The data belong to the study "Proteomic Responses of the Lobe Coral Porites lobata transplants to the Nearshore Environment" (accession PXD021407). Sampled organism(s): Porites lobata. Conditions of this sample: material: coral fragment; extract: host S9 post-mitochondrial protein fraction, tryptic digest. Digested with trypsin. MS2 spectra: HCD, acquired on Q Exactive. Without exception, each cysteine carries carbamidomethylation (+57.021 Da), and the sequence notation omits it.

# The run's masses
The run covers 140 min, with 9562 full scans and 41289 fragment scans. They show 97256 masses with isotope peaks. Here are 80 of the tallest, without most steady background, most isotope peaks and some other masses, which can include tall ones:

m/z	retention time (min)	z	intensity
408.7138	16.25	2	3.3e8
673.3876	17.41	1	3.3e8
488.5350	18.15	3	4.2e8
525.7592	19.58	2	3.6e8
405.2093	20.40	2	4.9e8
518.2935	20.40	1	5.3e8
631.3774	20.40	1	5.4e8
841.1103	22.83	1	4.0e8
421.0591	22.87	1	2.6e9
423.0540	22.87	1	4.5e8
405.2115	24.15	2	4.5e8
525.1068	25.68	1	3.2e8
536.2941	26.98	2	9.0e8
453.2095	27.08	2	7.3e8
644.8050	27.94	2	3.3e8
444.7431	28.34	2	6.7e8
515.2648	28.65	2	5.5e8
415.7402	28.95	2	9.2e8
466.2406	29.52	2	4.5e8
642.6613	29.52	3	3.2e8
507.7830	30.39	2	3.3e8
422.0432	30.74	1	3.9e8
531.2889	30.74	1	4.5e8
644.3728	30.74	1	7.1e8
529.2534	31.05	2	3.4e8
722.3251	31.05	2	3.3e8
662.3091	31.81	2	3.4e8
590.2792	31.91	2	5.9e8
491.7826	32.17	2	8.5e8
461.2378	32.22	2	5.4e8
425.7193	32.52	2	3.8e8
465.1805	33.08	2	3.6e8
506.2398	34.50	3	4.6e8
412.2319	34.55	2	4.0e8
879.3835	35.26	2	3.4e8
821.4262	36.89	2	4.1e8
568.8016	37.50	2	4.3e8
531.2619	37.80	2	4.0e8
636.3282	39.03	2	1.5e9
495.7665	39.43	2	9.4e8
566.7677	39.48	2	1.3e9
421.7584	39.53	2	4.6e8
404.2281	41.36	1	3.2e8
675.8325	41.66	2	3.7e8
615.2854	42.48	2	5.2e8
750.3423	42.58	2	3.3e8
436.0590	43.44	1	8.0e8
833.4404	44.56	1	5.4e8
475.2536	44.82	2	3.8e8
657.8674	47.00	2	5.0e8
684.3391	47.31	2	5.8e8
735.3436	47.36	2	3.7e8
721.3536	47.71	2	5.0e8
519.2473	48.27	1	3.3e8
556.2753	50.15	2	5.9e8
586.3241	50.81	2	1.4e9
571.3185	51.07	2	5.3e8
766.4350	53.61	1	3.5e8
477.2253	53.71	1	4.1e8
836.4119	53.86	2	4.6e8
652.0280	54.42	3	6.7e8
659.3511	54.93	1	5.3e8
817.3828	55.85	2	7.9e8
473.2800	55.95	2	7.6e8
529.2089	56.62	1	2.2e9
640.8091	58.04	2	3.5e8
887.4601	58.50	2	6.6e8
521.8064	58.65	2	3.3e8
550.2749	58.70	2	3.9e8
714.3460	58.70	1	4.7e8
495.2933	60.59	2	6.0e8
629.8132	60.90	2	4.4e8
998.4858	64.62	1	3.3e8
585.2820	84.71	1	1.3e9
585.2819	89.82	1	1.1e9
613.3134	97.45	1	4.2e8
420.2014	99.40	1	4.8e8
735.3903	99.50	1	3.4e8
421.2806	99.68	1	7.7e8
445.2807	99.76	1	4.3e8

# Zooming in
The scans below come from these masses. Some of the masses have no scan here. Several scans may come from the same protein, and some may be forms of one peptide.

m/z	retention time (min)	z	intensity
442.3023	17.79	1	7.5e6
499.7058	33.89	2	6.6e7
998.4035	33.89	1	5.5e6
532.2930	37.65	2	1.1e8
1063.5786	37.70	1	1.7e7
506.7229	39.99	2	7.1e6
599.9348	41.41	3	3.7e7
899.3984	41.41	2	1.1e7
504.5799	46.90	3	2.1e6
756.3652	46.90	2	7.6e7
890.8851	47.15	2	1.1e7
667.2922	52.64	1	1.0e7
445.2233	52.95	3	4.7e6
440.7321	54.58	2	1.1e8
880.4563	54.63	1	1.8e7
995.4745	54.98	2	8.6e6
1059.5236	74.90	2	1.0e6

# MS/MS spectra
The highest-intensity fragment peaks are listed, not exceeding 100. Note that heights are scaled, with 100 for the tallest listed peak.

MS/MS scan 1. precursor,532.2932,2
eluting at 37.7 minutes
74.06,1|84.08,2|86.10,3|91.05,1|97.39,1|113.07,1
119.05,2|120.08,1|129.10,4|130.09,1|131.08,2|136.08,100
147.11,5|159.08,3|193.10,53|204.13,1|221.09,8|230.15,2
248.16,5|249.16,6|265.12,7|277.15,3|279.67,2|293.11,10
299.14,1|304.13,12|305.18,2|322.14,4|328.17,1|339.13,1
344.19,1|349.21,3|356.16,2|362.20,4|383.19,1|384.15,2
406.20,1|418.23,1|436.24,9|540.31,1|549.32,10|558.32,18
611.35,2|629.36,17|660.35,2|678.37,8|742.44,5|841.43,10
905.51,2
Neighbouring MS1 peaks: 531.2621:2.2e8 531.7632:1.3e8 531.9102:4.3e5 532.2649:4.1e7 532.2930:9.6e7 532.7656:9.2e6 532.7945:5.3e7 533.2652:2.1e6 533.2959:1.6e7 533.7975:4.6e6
Likeliest peptide: GTYLAPVGTGK
Probability: 99%
Protein: Fascin-like domain-containing protein (PLOB_00005541, A0ABN8QFW9)
Fragment assignments: 147.11 y1 +K, 204.13 y2 +G, 305.18 y3 +T, 362.20 y4 +G, 558.32 y6 +PV, 279.67 y6^2, 629.36 y7 +A, 742.44 y8 +L, 905.51 y9 +Y, 159.08 b2 +GT, 322.14 b3 +Y, 129.10 y1-18, 130.09 y1-17, 344.19 y4-18, 540.31 y6-18, 611.35 y7-18, 304.13 b3-18, 131.08 a2, 249.16 int. YL-28, 265.12 int. TY, 277.15 int. YL, 74.06 Imm-T, 84.08 Imm-K-17, 86.10 Imm-L/I, 136.08 Imm-Y
Another precursor seems to contribute: GYYEISTTK [z=2] - 221.09 b2, 248.16 y2, 349.21 y3, 384.15 b3, 436.24 y4, 549.32 y5, 678.37 y6, 841.43 y7

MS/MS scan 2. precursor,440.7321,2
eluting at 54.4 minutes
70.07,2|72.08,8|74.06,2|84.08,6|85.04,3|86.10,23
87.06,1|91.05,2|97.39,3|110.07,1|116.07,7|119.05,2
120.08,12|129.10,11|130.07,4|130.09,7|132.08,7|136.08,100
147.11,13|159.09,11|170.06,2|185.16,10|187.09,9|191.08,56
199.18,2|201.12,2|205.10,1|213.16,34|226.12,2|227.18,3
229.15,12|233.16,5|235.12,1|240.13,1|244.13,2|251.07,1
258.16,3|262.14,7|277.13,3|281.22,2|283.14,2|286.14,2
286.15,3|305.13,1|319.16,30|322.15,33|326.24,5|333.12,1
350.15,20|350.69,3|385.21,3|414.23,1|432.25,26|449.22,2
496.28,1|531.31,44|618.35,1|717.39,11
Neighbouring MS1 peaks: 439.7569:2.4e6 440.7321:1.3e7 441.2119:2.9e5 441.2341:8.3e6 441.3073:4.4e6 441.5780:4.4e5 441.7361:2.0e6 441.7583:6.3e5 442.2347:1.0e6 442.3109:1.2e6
Likeliest peptide: YWVLGDK
Probability: 99%
Protein: Fascin-like domain-containing protein (PLOB_00005541, A0ABN8QFW9)
Fragment assignments: 147.11 y1 +K, 262.14 y2 +D, 319.16 y3 +G, 432.25 y4 +L, 531.31 y5 +V, 717.39 y6 +W, 350.15 b2 +YW, 449.22 b3 +V, 129.10 y1-18, 130.09 y1-17, 244.13 y2-18, 414.23 y4-18, 350.69 y6-17^2, 322.15 a2, 185.16 int. VL-28, 213.16 int. VL, 258.16 int. WV-28, 286.14 int. LGD, 286.15 int. WV, 385.21 int. VLGD, 72.08 Imm-V, 84.08 Imm-K-17, 86.10 Imm-L/I, 136.08 Imm-Y, 159.09 Imm-W

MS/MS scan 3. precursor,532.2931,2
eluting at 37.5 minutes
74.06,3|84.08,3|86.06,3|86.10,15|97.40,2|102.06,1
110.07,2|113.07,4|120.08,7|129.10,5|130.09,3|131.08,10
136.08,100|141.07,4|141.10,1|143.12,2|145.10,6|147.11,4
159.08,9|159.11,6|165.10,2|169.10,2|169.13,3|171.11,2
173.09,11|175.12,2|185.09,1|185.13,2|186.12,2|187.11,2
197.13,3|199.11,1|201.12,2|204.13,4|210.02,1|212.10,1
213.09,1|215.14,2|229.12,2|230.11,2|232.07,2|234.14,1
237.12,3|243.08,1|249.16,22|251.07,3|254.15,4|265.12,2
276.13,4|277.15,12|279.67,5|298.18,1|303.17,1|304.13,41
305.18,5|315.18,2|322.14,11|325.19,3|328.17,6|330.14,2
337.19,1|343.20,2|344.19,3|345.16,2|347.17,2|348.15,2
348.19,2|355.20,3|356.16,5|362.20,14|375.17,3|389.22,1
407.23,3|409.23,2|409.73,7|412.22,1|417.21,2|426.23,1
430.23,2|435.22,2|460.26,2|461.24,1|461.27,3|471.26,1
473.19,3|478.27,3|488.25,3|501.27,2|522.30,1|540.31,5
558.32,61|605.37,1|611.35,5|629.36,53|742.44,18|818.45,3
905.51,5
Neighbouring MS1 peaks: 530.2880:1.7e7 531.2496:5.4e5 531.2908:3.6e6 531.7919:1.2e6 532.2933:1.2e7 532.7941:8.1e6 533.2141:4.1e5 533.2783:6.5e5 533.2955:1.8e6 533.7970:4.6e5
The same precursor as scan 1 and at about the same time. Recurring here: scan 1's y2, y3, y4, y6, y6^2, y7, y8 and y9.
Likeliest peptide: GTYLAPVGTGK
Probability: 99%
Protein: Fascin-like domain-containing protein (PLOB_00005541, A0ABN8QFW9)
Fragment assignments: 147.11 y1 +K, 204.13 y2 +G, 305.18 y3 +T, 362.20 y4 +G, 461.27 y5 +V, 558.32 y6 +P, 279.67 y6^2, 629.36 y7 +A, 315.18 y7^2, 742.44 y8 +L, 905.51 y9 +Y, 159.08 b2 +GT, 322.14 b3 +Y, 435.22 b4 +L, 129.10 y1-18, 130.09 y1-17, 186.12 y2-18, 187.11 y2-17, 344.19 y4-18, 540.31 y6-18, 611.35 y7-18, 141.07 b2-18, 304.13 b3-18, 417.21 b4-18, 488.25 b5-18, 131.08 a2, 407.23 a4, 141.10 int. AP-28, 169.10 int. AP, 169.13 int. PV-28, 185.13 int. LA, 197.13 int. PV, 237.12 int. TY-28, 249.16 int. YL-28, 254.15 int. PVG, 265.12 int. TY, 277.15 int. YL, 325.19 int. APVG, 348.19 int. YLA, 355.20 int. PVGT, 412.22 int. PVGTG, 74.06 Imm-T, 84.08 Imm-K-17, 86.10 Imm-L/I, 136.08 Imm-Y

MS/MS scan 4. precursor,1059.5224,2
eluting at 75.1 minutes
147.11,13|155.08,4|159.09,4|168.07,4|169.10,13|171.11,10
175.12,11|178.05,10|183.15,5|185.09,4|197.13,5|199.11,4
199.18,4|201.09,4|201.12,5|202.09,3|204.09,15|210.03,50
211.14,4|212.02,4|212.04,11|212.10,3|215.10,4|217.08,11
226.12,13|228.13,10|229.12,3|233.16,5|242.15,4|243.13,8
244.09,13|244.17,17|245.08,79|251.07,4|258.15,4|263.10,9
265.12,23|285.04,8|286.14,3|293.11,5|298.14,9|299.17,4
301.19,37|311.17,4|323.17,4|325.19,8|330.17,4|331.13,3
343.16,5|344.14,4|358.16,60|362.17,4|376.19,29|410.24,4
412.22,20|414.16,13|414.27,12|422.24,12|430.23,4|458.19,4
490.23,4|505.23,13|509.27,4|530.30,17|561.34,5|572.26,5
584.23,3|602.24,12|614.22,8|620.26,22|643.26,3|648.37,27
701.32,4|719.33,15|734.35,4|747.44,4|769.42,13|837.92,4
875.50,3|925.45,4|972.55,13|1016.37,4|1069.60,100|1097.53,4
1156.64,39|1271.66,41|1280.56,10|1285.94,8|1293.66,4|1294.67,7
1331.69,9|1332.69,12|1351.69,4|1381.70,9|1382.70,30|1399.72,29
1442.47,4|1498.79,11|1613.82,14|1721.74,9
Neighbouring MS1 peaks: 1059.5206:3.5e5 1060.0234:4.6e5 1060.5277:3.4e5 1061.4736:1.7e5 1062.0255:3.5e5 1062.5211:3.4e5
Likeliest peptide: DELFDVQDSPPQVSFIGPK
Probability: 99%
Protein: Fascin-like domain-containing protein (PLOB_00005541, A0ABN8QFW9)
Fragment assignments: 147.11 y1 +K, 244.17 y2 +P, 301.19 y3 +G, 414.27 y4 +I, 561.34 y5 +F, 648.37 y6 +S, 747.44 y7 +V, 875.50 y8 +Q, 972.55 y9 +P, 1069.60 y10 +P, 1156.64 y11 +S, 1271.66 y12 +D, 1399.72 y13 +Q, 1498.79 y14 +V, 1613.82 y15 +D, 245.08 b2 +DE, 358.16 b3 +L, 505.23 b4 +F, 620.26 b5 +D, 719.33 b6 +V, 1381.70 y13-18, 1382.70 y13-17, 602.24 b5-18, 701.32 b6-18, 217.08 a2, 330.17 a3, 155.08 int. GP, 171.11 int. IG, 185.09 int. SP, 215.10 int. DV, 226.12 int. PQ, 228.13 int. VQ, 243.13 int. EL, 244.09 int. QD, 263.10 int. FD, 323.17 int. PPQ, 325.19 int. PQV, 331.13 int. QDS, 343.16 int. DVQ, 362.17 int. FDV, 376.19 int. LFD, 412.22 int. PQVS, 422.24 int. PPQV, 458.19 int. DVQD, 490.23 int. FDVQ, 509.27 int. PPQVS

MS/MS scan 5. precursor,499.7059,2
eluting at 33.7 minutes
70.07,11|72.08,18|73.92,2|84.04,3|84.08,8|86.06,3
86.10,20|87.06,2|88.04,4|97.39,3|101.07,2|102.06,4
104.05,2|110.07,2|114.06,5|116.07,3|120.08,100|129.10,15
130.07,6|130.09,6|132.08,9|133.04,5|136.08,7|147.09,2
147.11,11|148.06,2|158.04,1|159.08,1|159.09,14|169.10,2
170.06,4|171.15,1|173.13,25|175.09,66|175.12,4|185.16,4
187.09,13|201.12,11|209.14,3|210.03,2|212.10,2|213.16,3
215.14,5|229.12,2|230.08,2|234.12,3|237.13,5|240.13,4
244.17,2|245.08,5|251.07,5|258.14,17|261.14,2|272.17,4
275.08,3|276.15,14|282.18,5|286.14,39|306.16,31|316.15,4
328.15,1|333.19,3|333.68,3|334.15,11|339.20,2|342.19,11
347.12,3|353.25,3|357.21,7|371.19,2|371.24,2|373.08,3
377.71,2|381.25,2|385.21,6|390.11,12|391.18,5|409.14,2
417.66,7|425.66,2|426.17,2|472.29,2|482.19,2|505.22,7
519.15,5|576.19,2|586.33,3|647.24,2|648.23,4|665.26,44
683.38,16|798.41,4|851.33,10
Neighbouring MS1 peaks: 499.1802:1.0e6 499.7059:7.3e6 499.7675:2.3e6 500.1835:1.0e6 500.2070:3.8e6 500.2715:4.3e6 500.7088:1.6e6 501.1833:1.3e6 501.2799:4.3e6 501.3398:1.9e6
Likeliest peptide: FWCNDEK
Probability: 99%
Protein: Fascin-like domain-containing protein (PLOB_00005541, A0ABN8QFW9)
Fragment assignments: 147.11 y1 +K, 276.15 y2 +E, 391.18 y3 +D, 505.22 y4 +N, 665.26 y5 +C, 851.33 y6 +W, 426.17 y6^2, 334.15 b2 +FW, 129.10 y1-18, 130.09 y1-17, 258.14 y2-18, 647.24 y5-18, 648.23 y5-17, 417.66 y6-17^2, 306.16 a2, 390.11 int. CND, 519.15 int. CNDE, 576.19 int. WCND, 84.04 Imm-E-18, 84.08 Imm-K-17, 87.06 Imm-N, 88.04 Imm-D, 102.06 Imm-E, 120.08 Imm-F, 133.04 Imm-C(cam), 159.09 Imm-W

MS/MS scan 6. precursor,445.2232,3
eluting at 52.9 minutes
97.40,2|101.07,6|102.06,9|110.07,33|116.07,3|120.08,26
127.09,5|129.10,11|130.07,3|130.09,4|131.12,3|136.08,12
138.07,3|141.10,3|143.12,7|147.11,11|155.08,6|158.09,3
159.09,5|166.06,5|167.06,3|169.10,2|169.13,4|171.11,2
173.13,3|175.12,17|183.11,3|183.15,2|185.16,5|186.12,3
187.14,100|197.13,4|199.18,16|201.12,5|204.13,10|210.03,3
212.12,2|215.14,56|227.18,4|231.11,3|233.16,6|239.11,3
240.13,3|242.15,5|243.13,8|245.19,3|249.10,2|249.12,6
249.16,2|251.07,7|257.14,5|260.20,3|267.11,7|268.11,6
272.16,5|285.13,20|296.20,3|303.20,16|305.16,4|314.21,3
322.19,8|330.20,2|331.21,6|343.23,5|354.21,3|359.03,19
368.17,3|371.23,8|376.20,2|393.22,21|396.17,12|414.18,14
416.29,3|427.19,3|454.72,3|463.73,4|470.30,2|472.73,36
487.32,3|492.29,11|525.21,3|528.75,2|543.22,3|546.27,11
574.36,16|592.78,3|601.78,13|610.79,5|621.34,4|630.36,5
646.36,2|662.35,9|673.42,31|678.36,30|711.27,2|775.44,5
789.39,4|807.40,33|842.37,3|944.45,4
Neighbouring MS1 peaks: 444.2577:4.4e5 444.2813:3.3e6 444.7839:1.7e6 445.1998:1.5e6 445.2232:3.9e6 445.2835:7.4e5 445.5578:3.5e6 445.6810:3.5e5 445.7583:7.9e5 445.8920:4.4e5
Likeliest peptide: IEFHEGEVAFR
Probability: 99%
Protein: Fascin-like domain-containing protein (PLOB_00005541, A0ABN8QFW9)
Fragment assignments: 175.12 y1 +R, 322.19 y2 +F, 393.22 y3 +A, 492.29 y4 +V, 621.34 y5 +E, 678.36 y6 +G, 807.40 y7 +E, 944.45 y8 +H, 472.73 y8^2, 546.27 y9^2 +F, 610.79 y10^2 +E, 243.13 b2 +IE, 842.37 b7, 158.09 y1-17, 305.16 y2-17, 376.20 y3-17, 789.39 y7-18, 463.73 y8-18^2, 601.78 y10-18^2, 215.14 a2, 396.17 int. EFH-18, 414.18 int. EFH, 543.22 int. EFHE, 102.06 Imm-E, 110.07 Imm-H, 120.08 Imm-F

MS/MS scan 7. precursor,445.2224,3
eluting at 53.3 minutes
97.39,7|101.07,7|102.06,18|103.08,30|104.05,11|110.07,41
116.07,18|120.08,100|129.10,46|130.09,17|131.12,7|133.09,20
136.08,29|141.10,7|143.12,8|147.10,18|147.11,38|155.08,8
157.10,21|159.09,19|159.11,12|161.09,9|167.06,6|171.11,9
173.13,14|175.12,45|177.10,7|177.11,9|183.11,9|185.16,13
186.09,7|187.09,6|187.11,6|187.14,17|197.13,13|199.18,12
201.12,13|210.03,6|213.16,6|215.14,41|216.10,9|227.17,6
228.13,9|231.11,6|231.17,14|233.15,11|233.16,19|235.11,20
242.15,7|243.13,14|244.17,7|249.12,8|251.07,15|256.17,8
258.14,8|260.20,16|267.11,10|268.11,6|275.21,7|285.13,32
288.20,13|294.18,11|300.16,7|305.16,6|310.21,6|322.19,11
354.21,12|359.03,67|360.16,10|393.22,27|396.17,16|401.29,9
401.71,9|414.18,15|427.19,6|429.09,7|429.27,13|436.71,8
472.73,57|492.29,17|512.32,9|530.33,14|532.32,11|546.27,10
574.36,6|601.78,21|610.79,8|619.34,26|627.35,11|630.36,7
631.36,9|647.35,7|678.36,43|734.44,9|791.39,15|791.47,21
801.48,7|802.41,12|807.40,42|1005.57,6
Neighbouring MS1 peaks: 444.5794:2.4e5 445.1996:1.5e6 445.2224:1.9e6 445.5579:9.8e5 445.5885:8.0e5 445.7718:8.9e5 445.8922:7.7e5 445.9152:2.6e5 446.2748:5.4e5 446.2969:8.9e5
The same precursor as scan 6 and at about the same time. The peaks in common include that scan's y2, y3, y4, y6, y7, y8^2, y9^2 and y10^2.
Likeliest peptide: IEFHEGEVAFR
Probability: 99%
Protein: Fascin-like domain-containing protein (PLOB_00005541, A0ABN8QFW9)
Fragment assignments: 175.12 y1 +R, 322.19 y2 +F, 393.22 y3 +A, 492.29 y4 +V, 678.36 y6 +GE, 807.40 y7 +E, 472.73 y8^2 +H, 546.27 y9^2 +F, 610.79 y10^2 +E, 243.13 b2 +IE, 305.16 y2-17, 601.78 y10-18^2, 215.14 a2, 300.16 int. EVA, 396.17 int. EFH-18, 414.18 int. EFH, 102.06 Imm-E, 110.07 Imm-H, 120.08 Imm-F

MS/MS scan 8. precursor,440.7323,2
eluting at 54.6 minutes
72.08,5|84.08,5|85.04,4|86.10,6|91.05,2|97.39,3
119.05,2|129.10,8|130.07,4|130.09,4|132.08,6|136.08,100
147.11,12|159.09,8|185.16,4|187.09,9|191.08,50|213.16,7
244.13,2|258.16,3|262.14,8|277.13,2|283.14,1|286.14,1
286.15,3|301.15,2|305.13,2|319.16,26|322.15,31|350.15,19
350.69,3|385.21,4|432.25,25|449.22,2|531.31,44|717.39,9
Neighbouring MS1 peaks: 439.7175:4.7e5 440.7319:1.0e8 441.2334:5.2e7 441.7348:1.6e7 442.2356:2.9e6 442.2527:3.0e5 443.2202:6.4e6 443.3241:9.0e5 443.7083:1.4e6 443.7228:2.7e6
Same precursor as scan 2 and at about the same time. The peaks in common include scan 2's b2, b3, y1, y2, y3, y4, y5 and y6.
Likeliest peptide: YWVLGDK
Probability: 99%
Protein: Fascin-like domain-containing protein (PLOB_00005541, A0ABN8QFW9)
Fragment assignments: 147.11 y1 +K, 262.14 y2 +D, 319.16 y3 +G, 432.25 y4 +L, 531.31 y5 +V, 717.39 y6 +W, 350.15 b2 +YW, 449.22 b3 +V, 129.10 y1-18, 130.09 y1-17, 244.13 y2-18, 301.15 y3-18, 350.69 y6-17^2, 322.15 a2, 185.16 int. VL-28, 213.16 int. VL, 258.16 int. WV-28, 286.14 int. LGD, 286.15 int. WV, 385.21 int. VLGD, 72.08 Imm-V, 84.08 Imm-K-17, 86.10 Imm-L/I, 136.08 Imm-Y, 159.09 Imm-W

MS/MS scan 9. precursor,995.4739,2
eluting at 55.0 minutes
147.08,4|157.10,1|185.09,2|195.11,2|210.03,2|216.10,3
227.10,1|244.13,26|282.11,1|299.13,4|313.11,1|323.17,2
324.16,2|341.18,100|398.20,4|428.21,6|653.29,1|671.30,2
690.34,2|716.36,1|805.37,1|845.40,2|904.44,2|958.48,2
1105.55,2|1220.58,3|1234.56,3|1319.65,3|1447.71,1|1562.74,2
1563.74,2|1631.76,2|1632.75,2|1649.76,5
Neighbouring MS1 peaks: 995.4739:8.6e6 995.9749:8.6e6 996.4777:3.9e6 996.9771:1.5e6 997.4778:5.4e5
Likeliest peptide: NTTVGKDELFDVQDSPPQ
Probability: 99%
Protein: Fascin-like domain-containing protein (PLOB_00005541, A0ABN8QFW9)
Fragment assignments: 147.08 y1 +Q, 244.13 y2 +P, 341.18 y3 +P, 428.21 y4 +S, 671.30 y6 +QD, 216.10 b2 +NT, 716.36 b7, 845.40 b8 +E, 958.48 b9 +L, 1105.55 b10 +F, 1220.58 b11 +D, 1319.65 b12 +V, 1447.71 b13 +Q, 1562.74 b14 +D, 1649.76 b15 +S, 227.10 y2-17, 323.17 y3-18, 324.16 y3-17, 653.29 y6-18, 299.13 b3-18, 398.20 b4-18, 1631.76 b15-18, 1632.75 b15-17, 157.10 int. VG, 185.09 int. SP, 195.11 int. PP, 1563.74 b14 13C

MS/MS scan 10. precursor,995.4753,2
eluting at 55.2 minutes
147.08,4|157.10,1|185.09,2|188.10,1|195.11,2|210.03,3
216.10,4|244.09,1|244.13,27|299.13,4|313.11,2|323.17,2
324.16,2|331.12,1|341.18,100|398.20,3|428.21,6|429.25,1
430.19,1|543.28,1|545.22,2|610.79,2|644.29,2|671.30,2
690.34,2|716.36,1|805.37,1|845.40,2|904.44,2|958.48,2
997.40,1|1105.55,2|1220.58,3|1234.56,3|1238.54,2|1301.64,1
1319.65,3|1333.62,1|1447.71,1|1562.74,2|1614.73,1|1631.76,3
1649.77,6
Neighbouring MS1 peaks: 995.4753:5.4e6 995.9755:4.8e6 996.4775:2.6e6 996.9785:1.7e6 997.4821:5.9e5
The same precursor as scan 9 and at about the same time. Recurring here: that scan's b13, b14, b15, y1, y2, y3, y4 and y6.
Likeliest peptide: NTTVGKDELFDVQDSPPQ
Probability: 99%
Protein: Fascin-like domain-containing protein (PLOB_00005541, A0ABN8QFW9)
Fragment assignments: 147.08 y1 +Q, 244.13 y2 +P, 341.18 y3 +P, 428.21 y4 +S, 671.30 y6 +QD, 216.10 b2 +NT, 716.36 b7, 845.40 b8 +E, 958.48 b9 +L, 1105.55 b10 +F, 1220.58 b11 +D, 610.79 b11^2, 1319.65 b12 +V, 1447.71 b13 +Q, 1562.74 b14 +D, 1649.77 b15 +S, 323.17 y3-18, 324.16 y3-17, 299.13 b3-18, 398.20 b4-18, 1301.64 b12-18, 1631.76 b15-18, 188.10 a2, 157.10 int. VG, 185.09 int. SP, 195.11 int. PP, 244.09 int. QD, 313.11 int. QDS-18, 331.12 int. QDS, 430.19 int. GKDE

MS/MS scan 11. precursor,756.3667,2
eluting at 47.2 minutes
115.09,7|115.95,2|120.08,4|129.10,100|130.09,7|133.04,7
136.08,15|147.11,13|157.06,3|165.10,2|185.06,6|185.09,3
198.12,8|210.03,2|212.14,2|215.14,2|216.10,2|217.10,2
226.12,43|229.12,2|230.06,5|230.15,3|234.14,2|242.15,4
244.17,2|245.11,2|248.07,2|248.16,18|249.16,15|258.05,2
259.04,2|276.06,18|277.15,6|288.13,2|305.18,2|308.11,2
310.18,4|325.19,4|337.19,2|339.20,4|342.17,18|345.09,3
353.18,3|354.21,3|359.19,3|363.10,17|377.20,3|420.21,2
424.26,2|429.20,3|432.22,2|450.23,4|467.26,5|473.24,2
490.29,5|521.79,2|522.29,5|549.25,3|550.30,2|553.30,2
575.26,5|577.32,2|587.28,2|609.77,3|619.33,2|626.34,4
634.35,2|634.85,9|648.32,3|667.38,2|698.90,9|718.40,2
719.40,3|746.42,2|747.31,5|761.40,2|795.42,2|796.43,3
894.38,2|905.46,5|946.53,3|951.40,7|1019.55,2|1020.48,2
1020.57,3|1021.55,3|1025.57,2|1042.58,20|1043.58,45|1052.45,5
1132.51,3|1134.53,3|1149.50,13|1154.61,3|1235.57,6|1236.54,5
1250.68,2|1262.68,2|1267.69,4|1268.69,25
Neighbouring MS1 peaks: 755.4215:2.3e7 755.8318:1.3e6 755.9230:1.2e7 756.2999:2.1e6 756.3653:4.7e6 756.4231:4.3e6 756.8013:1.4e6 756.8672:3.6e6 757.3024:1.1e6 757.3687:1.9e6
Likeliest peptide: YLTNDGSLVEDASK
Probability: 90%
Protein: Fascin-like domain-containing protein (PLOB_00005541, A0ABN8QFW9)
Fragment assignments: 147.11 y1 +K, 234.14 y2 +S, 305.18 y3 +A, 420.21 y4 +D, 549.25 y5 +E, 648.32 y6 +V, 761.40 y7 +L, 905.46 y9 +GS, 1020.48 y10 +D, 1134.53 y11 +N, 1235.57 y12 +T, 277.15 b2 +YL, 129.10 y1-18, 130.09 y1-17, 249.16 a2, 136.08 Imm-Y

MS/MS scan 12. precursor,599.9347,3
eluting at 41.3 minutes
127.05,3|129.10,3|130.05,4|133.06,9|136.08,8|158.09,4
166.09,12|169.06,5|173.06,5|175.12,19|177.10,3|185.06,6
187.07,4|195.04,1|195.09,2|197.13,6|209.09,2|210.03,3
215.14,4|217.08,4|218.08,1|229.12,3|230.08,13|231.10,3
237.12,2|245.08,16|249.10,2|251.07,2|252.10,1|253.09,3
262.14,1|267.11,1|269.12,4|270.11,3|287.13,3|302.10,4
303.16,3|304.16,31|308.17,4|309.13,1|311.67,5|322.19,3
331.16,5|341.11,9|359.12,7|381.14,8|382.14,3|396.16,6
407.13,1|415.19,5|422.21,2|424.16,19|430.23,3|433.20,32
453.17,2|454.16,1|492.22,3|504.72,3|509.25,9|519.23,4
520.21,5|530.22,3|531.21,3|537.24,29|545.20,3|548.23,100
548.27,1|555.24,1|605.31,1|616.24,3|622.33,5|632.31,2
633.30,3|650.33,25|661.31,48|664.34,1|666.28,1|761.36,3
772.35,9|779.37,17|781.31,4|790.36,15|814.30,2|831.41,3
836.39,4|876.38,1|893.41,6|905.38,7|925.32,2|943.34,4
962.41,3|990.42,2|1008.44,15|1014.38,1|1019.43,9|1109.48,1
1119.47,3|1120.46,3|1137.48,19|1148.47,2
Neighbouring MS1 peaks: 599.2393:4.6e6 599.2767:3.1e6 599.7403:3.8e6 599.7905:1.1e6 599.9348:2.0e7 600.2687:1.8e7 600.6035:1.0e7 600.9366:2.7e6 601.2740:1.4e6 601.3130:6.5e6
Likeliest peptide: DNGHLIEGGDEIDEER
Probability: 99%
Protein: Fascin-like domain-containing protein (PLOB_00005541, A0ABN8QFW9)
Fragment assignments: 175.12 y1 +R, 304.16 y2 +E, 433.20 y3 +E, 548.23 y4 +D, 661.31 y5 +I, 331.16 y5^2, 790.36 y6 +E, 905.38 y7 +D, 962.41 y8 +G, 1019.43 y9 +G, 1148.47 y10 +E, 230.08 b2 +DN, 424.16 b4 +GH, 537.24 b5 +L, 269.12 b5^2, 650.33 b6 +I, 779.37 b7 +E, 836.39 b8 +G, 893.41 b9 +G, 1008.44 b10 +D, 504.72 b10^2, 1137.48 b11 +E, 158.09 y1-17, 287.13 y2-17, 415.19 y3-18, 530.22 y4-18, 531.21 y4-17, 772.35 y6-18, 407.13 b4-17, 519.23 b5-18, 520.21 b5-17, 632.31 b6-18, 633.30 b6-17, 761.36 b7-18, 876.38 b9-17, 990.42 b10-18, 1119.47 b11-18, 1120.46 b11-17, 396.16 a4, 509.25 a5, 622.33 a6, 1109.48 a11, 169.06 int. EG-18, 173.06 int. GD, 187.07 int. EG, 195.09 int. GH, 217.08 int. DE-28, 229.12 int. ID, 245.08 int. DE, 302.10 int. GDE, 308.17 int. GHL, 309.13 int. NGH, 359.12 int. EGGD, 422.21 int. NGHL

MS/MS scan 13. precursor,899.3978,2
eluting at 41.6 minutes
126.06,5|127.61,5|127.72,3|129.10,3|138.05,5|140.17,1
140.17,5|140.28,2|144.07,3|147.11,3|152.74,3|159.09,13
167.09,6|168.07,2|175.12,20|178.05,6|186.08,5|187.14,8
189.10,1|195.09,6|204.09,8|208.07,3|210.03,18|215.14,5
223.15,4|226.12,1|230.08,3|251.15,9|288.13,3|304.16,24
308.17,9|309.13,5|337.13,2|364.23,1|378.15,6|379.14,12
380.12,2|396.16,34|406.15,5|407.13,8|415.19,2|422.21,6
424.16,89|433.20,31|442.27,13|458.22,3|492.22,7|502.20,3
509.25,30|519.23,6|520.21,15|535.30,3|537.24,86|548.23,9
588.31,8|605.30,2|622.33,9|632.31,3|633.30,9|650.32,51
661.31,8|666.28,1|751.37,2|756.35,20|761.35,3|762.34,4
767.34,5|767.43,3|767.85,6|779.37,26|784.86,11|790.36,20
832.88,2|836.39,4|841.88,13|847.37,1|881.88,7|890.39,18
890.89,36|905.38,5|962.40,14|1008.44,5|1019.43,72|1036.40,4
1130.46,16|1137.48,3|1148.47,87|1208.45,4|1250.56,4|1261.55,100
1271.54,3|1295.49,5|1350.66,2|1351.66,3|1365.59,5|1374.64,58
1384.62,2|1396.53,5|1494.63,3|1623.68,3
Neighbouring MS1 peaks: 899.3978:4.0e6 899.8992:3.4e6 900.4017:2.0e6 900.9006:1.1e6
Same neutral mass as scan 12, in a different charge state and at about the same time. Recurring here: scan 12's y3, y4, y5, y6, y7, y8, y9 and y10.
Likeliest peptide: DNGHLIEGGDEIDEER
Probability: 99%
Protein: Fascin-like domain-containing protein (PLOB_00005541, A0ABN8QFW9)
Fragment assignments: 175.12 y1 +R, 304.16 y2 +E, 433.20 y3 +E, 548.23 y4 +D, 661.31 y5 +I, 790.36 y6 +E, 905.38 y7 +D, 962.40 y8 +G, 1019.43 y9 +G, 1148.47 y10 +E, 1261.55 y11 +I, 1374.64 y12 +L, 756.35 y13^2 +H, 784.86 y14^2 +G, 841.88 y15^2 +N, 230.08 b2 +DN, 424.16 b4 +GH, 537.24 b5 +L, 650.32 b6 +I, 779.37 b7 +E, 836.39 b8 +G, 1008.44 b10 +GD, 1137.48 b11 +E, 1250.56 b12 +I, 1365.59 b13 +D, 1494.63 b14 +E, 1623.68 b15 +E, 415.19 y3-18, 1130.46 y10-18, 832.88 y15-18^2, 406.15 b4-18, 407.13 b4-17, 519.23 b5-18, 520.21 b5-17, 632.31 b6-18, 633.30 b6-17, 761.35 b7-18, 762.34 b7-17, 396.16 a4, 509.25 a5, 622.33 a6, 751.37 a7, 890.39 precursor-18^2, 890.89 precursor-17^2, 167.09 int. GH-28, 195.09 int. GH, 223.15 int. HL-28, 251.15 int. HL, 308.17 int. GHL, 309.13 int. NGH, 364.23 int. HLI, 422.21 int. NGHL

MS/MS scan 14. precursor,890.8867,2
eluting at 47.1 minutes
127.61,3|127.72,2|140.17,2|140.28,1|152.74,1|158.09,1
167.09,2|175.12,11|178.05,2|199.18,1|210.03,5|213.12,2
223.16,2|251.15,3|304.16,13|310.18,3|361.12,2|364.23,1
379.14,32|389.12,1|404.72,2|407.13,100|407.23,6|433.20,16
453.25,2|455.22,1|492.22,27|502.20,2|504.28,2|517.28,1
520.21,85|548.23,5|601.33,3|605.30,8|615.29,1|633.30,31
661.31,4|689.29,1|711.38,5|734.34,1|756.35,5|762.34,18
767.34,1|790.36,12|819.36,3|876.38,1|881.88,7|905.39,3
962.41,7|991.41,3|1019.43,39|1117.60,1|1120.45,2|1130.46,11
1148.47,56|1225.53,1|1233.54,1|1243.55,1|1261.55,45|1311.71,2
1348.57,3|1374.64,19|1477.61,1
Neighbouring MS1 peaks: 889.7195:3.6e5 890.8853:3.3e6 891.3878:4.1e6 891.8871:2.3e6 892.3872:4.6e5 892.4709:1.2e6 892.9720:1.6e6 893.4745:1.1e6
Against scan 13, this peptide measures about 17.02 Da lighter. The peaks in common include that scan's y6, y7, y8, y9, y10, y11, y12 and y13^2. Moved by the same mass: scan 13's b4 to 407.13, b5 to 520.21, b6 to 633.30, b7 to 762.34, b8 to 819.36.
Likeliest peptide: DN[Ammonia-loss]GHLIEGGDEIDEER
Probability: 70%
Protein: Fascin-like domain-containing protein (PLOB_00005541, A0ABN8QFW9), if the peptide is right
Fragment assignments: 175.12 y1 +R, 304.16 y2 +E, 433.20 y3 +E, 548.23 y4 +D, 661.31 y5 +I, 790.36 y6 +E, 905.39 y7 +D, 962.41 y8 +G, 1019.43 y9 +G, 1148.47 y10 +E, 1261.55 y11 +I, 1374.64 y12 +L, 756.35 y13^2 +H, 407.13 b4, 520.21 b5 +L, 633.30 b6 +I, 762.34 b7 +E, 819.36 b8 +G, 876.38 b9 +G, 991.41 b10 +D, 1120.45 b11 +E, 1233.54 b12 +I, 1348.57 b13 +D, 1477.61 b14 +E, 158.09 y1-17, 1130.46 y10-18, 1243.55 y11-18, 389.12 b4-18, 502.20 b5-18, 615.29 b6-18, 379.14 a4, 492.22 a5, 605.30 a6, 734.34 a7, 881.88 precursor-18^2, 223.16 int. HL-28, 251.15 int. HL, 364.23 int. HLI

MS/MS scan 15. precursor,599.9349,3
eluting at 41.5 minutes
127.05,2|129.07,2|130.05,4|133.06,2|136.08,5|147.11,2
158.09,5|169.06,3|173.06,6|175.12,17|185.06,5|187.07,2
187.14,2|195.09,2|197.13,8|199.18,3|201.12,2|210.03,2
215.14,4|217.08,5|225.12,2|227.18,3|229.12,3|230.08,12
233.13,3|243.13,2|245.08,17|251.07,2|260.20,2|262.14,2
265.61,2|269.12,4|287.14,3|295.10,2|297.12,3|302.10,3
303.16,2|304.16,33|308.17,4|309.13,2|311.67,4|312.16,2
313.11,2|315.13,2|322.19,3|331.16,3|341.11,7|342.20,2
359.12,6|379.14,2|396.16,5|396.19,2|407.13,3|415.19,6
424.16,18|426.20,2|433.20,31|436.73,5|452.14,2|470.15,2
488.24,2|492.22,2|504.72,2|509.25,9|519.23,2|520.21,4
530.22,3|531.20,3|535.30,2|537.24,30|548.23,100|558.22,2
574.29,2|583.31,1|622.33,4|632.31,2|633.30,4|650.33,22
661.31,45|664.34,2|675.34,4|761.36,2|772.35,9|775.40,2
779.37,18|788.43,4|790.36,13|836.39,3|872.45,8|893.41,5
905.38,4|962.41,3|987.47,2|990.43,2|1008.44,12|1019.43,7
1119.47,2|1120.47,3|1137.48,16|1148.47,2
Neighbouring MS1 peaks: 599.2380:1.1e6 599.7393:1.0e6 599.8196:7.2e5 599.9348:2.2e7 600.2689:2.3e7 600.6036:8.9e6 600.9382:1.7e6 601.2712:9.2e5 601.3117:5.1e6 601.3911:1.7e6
The same precursor as scan 12 and at about the same time. The peaks in common include that scan's y4, y5, y5^2, y6, y7, y8, y9 and y10.
Likeliest peptide: DNGHLIEGGDEIDEER
Probability: 99%
Protein: Fascin-like domain-containing protein (PLOB_00005541, A0ABN8QFW9)
Fragment assignments: 175.12 y1 +R, 304.16 y2 +E, 433.20 y3 +E, 548.23 y4 +D, 661.31 y5 +I, 331.16 y5^2, 790.36 y6 +E, 905.38 y7 +D, 962.41 y8 +G, 1019.43 y9 +G, 1148.47 y10 +E, 230.08 b2 +DN, 424.16 b4 +GH, 537.24 b5 +L, 269.12 b5^2, 650.33 b6 +I, 779.37 b7 +E, 836.39 b8 +G, 893.41 b9 +G, 1008.44 b10 +D, 504.72 b10^2, 1137.48 b11 +E, 158.09 y1-17, 287.14 y2-17, 415.19 y3-18, 530.22 y4-18, 531.20 y4-17, 265.61 y4-18^2, 772.35 y6-18, 407.13 b4-17, 519.23 b5-18, 520.21 b5-17, 632.31 b6-18, 633.30 b6-17, 761.36 b7-18, 990.43 b10-18, 1119.47 b11-18, 396.16 a4, 509.25 a5, 622.33 a6, 169.06 int. EG-18, 173.06 int. GD, 187.07 int. EG, 195.09 int. GH, 199.18 int. LI-28, 201.12 int. ID-28, 215.14 int. IE-28, 217.08 int. DE-28, 225.12 int. IE-18, 227.18 int. LI, 229.12 int. ID, 243.13 int. IE, 245.08 int. DE, 302.10 int. GDE, 308.17 int. GHL, 309.13 int. NGH, 359.12 int. EGGD

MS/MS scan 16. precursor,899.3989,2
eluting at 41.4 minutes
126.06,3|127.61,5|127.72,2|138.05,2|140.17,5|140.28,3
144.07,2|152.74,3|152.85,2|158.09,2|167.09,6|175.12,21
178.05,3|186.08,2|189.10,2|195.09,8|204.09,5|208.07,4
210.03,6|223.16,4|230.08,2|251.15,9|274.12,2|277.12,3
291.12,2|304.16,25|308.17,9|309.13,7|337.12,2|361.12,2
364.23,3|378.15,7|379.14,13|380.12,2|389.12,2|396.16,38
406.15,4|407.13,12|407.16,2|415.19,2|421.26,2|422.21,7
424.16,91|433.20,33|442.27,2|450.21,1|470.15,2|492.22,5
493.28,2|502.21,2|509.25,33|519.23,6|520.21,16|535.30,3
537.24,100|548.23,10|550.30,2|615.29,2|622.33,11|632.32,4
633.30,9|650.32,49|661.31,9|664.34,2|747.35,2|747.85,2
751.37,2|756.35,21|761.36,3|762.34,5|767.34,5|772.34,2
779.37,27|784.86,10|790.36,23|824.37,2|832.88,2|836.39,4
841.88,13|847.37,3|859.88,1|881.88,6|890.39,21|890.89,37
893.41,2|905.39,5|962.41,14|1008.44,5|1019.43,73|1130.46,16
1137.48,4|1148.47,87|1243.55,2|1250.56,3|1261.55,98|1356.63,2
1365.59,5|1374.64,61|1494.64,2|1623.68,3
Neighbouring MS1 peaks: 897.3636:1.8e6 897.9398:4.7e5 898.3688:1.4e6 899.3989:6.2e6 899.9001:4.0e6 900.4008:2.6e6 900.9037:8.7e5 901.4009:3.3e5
The same neutral mass as scan 15, at another charge and at about the same time. Recurring here: scan 15's y3, y4, y5, y6, y7, y8, y9 and y10.
Likeliest peptide: DNGHLIEGGDEIDEER
Probability: 99%
Protein: Fascin-like domain-containing protein (PLOB_00005541, A0ABN8QFW9)
Fragment assignments: 175.12 y1 +R, 304.16 y2 +E, 433.20 y3 +E, 548.23 y4 +D, 661.31 y5 +I, 790.36 y6 +E, 905.39 y7 +D, 962.41 y8 +G, 1019.43 y9 +G, 1148.47 y10 +E, 1261.55 y11 +I, 1374.64 y12 +L, 756.35 y13^2 +H, 784.86 y14^2 +G, 841.88 y15^2 +N, 230.08 b2 +DN, 424.16 b4 +GH, 537.24 b5 +L, 650.32 b6 +I, 779.37 b7 +E, 836.39 b8 +G, 893.41 b9 +G, 1008.44 b10 +D, 1137.48 b11 +E, 1250.56 b12 +I, 1365.59 b13 +D, 1494.64 b14 +E, 1623.68 b15 +E, 158.09 y1-17, 415.19 y3-18, 772.34 y6-18, 1130.46 y10-18, 1243.55 y11-18, 1356.63 y12-18, 747.35 y13-18^2, 832.88 y15-18^2, 406.15 b4-18, 407.13 b4-17, 519.23 b5-18, 520.21 b5-17, 632.32 b6-18, 633.30 b6-17, 761.36 b7-18, 762.34 b7-17, 396.16 a4, 509.25 a5, 622.33 a6, 751.37 a7, 890.39 precursor-18^2, 890.89 precursor-17^2, 167.09 int. GH-28, 195.09 int. GH, 223.16 int. HL-28, 251.15 int. HL, 308.17 int. GHL, 309.13 int. NGH, 364.23 int. HLI, 421.26 int. GHLI, 422.21 int. NGHL, 493.28 int. HLIE, 747.85 y13-18^2 13C

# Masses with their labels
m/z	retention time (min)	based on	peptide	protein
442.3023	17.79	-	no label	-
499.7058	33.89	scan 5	FWCNDEK	Fascin-like domain-containing protein (A0ABN8QFW9)
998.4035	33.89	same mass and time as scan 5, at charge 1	FWCNDEK	Fascin-like domain-containing protein (A0ABN8QFW9)
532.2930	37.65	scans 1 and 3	GTYLAPVGTGK	Fascin-like domain-containing protein (A0ABN8QFW9)
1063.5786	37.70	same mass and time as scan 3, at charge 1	GTYLAPVGTGK	Fascin-like domain-containing protein (A0ABN8QFW9)
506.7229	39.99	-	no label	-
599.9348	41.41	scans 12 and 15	DNGHLIEGGDEIDEER	Fascin-like domain-containing protein (A0ABN8QFW9)
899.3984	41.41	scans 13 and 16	DNGHLIEGGDEIDEER	Fascin-like domain-containing protein (A0ABN8QFW9)
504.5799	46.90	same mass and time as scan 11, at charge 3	YLTNDGSLVEDASK	Fascin-like domain-containing protein (A0ABN8QFW9)
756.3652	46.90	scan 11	YLTNDGSLVEDASK	Fascin-like domain-containing protein (A0ABN8QFW9)
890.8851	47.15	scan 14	DN[Ammonia-loss]GHLIEGGDEIDEER (uncertain)	Fascin-like domain-containing protein (A0ABN8QFW9), if the peptide is right
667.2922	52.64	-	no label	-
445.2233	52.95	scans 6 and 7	IEFHEGEVAFR	Fascin-like domain-containing protein (A0ABN8QFW9)
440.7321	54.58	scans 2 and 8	YWVLGDK	Fascin-like domain-containing protein (A0ABN8QFW9)
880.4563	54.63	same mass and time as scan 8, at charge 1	YWVLGDK	Fascin-like domain-containing protein (A0ABN8QFW9)
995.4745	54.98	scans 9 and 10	NTTVGKDELFDVQDSPPQ	Fascin-like domain-containing protein (A0ABN8QFW9)
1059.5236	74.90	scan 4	DELFDVQDSPPQVSFIGPK	Fascin-like domain-containing protein (A0ABN8QFW9)

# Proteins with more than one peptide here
- Scans 1, 2, 3, 4, 5, 6, 7, 8, 9, 10, 11, 12, 13, 15 and 16: 8 peptides of Fascin-like domain-containing protein (PLOB_00005541, A0ABN8QFW9). These scans cover residues 200-213, 219-229, 233-243, 249-273, 318-324, 362-377 and 435-441 of its 499 residues. Scan 14 may belong here too.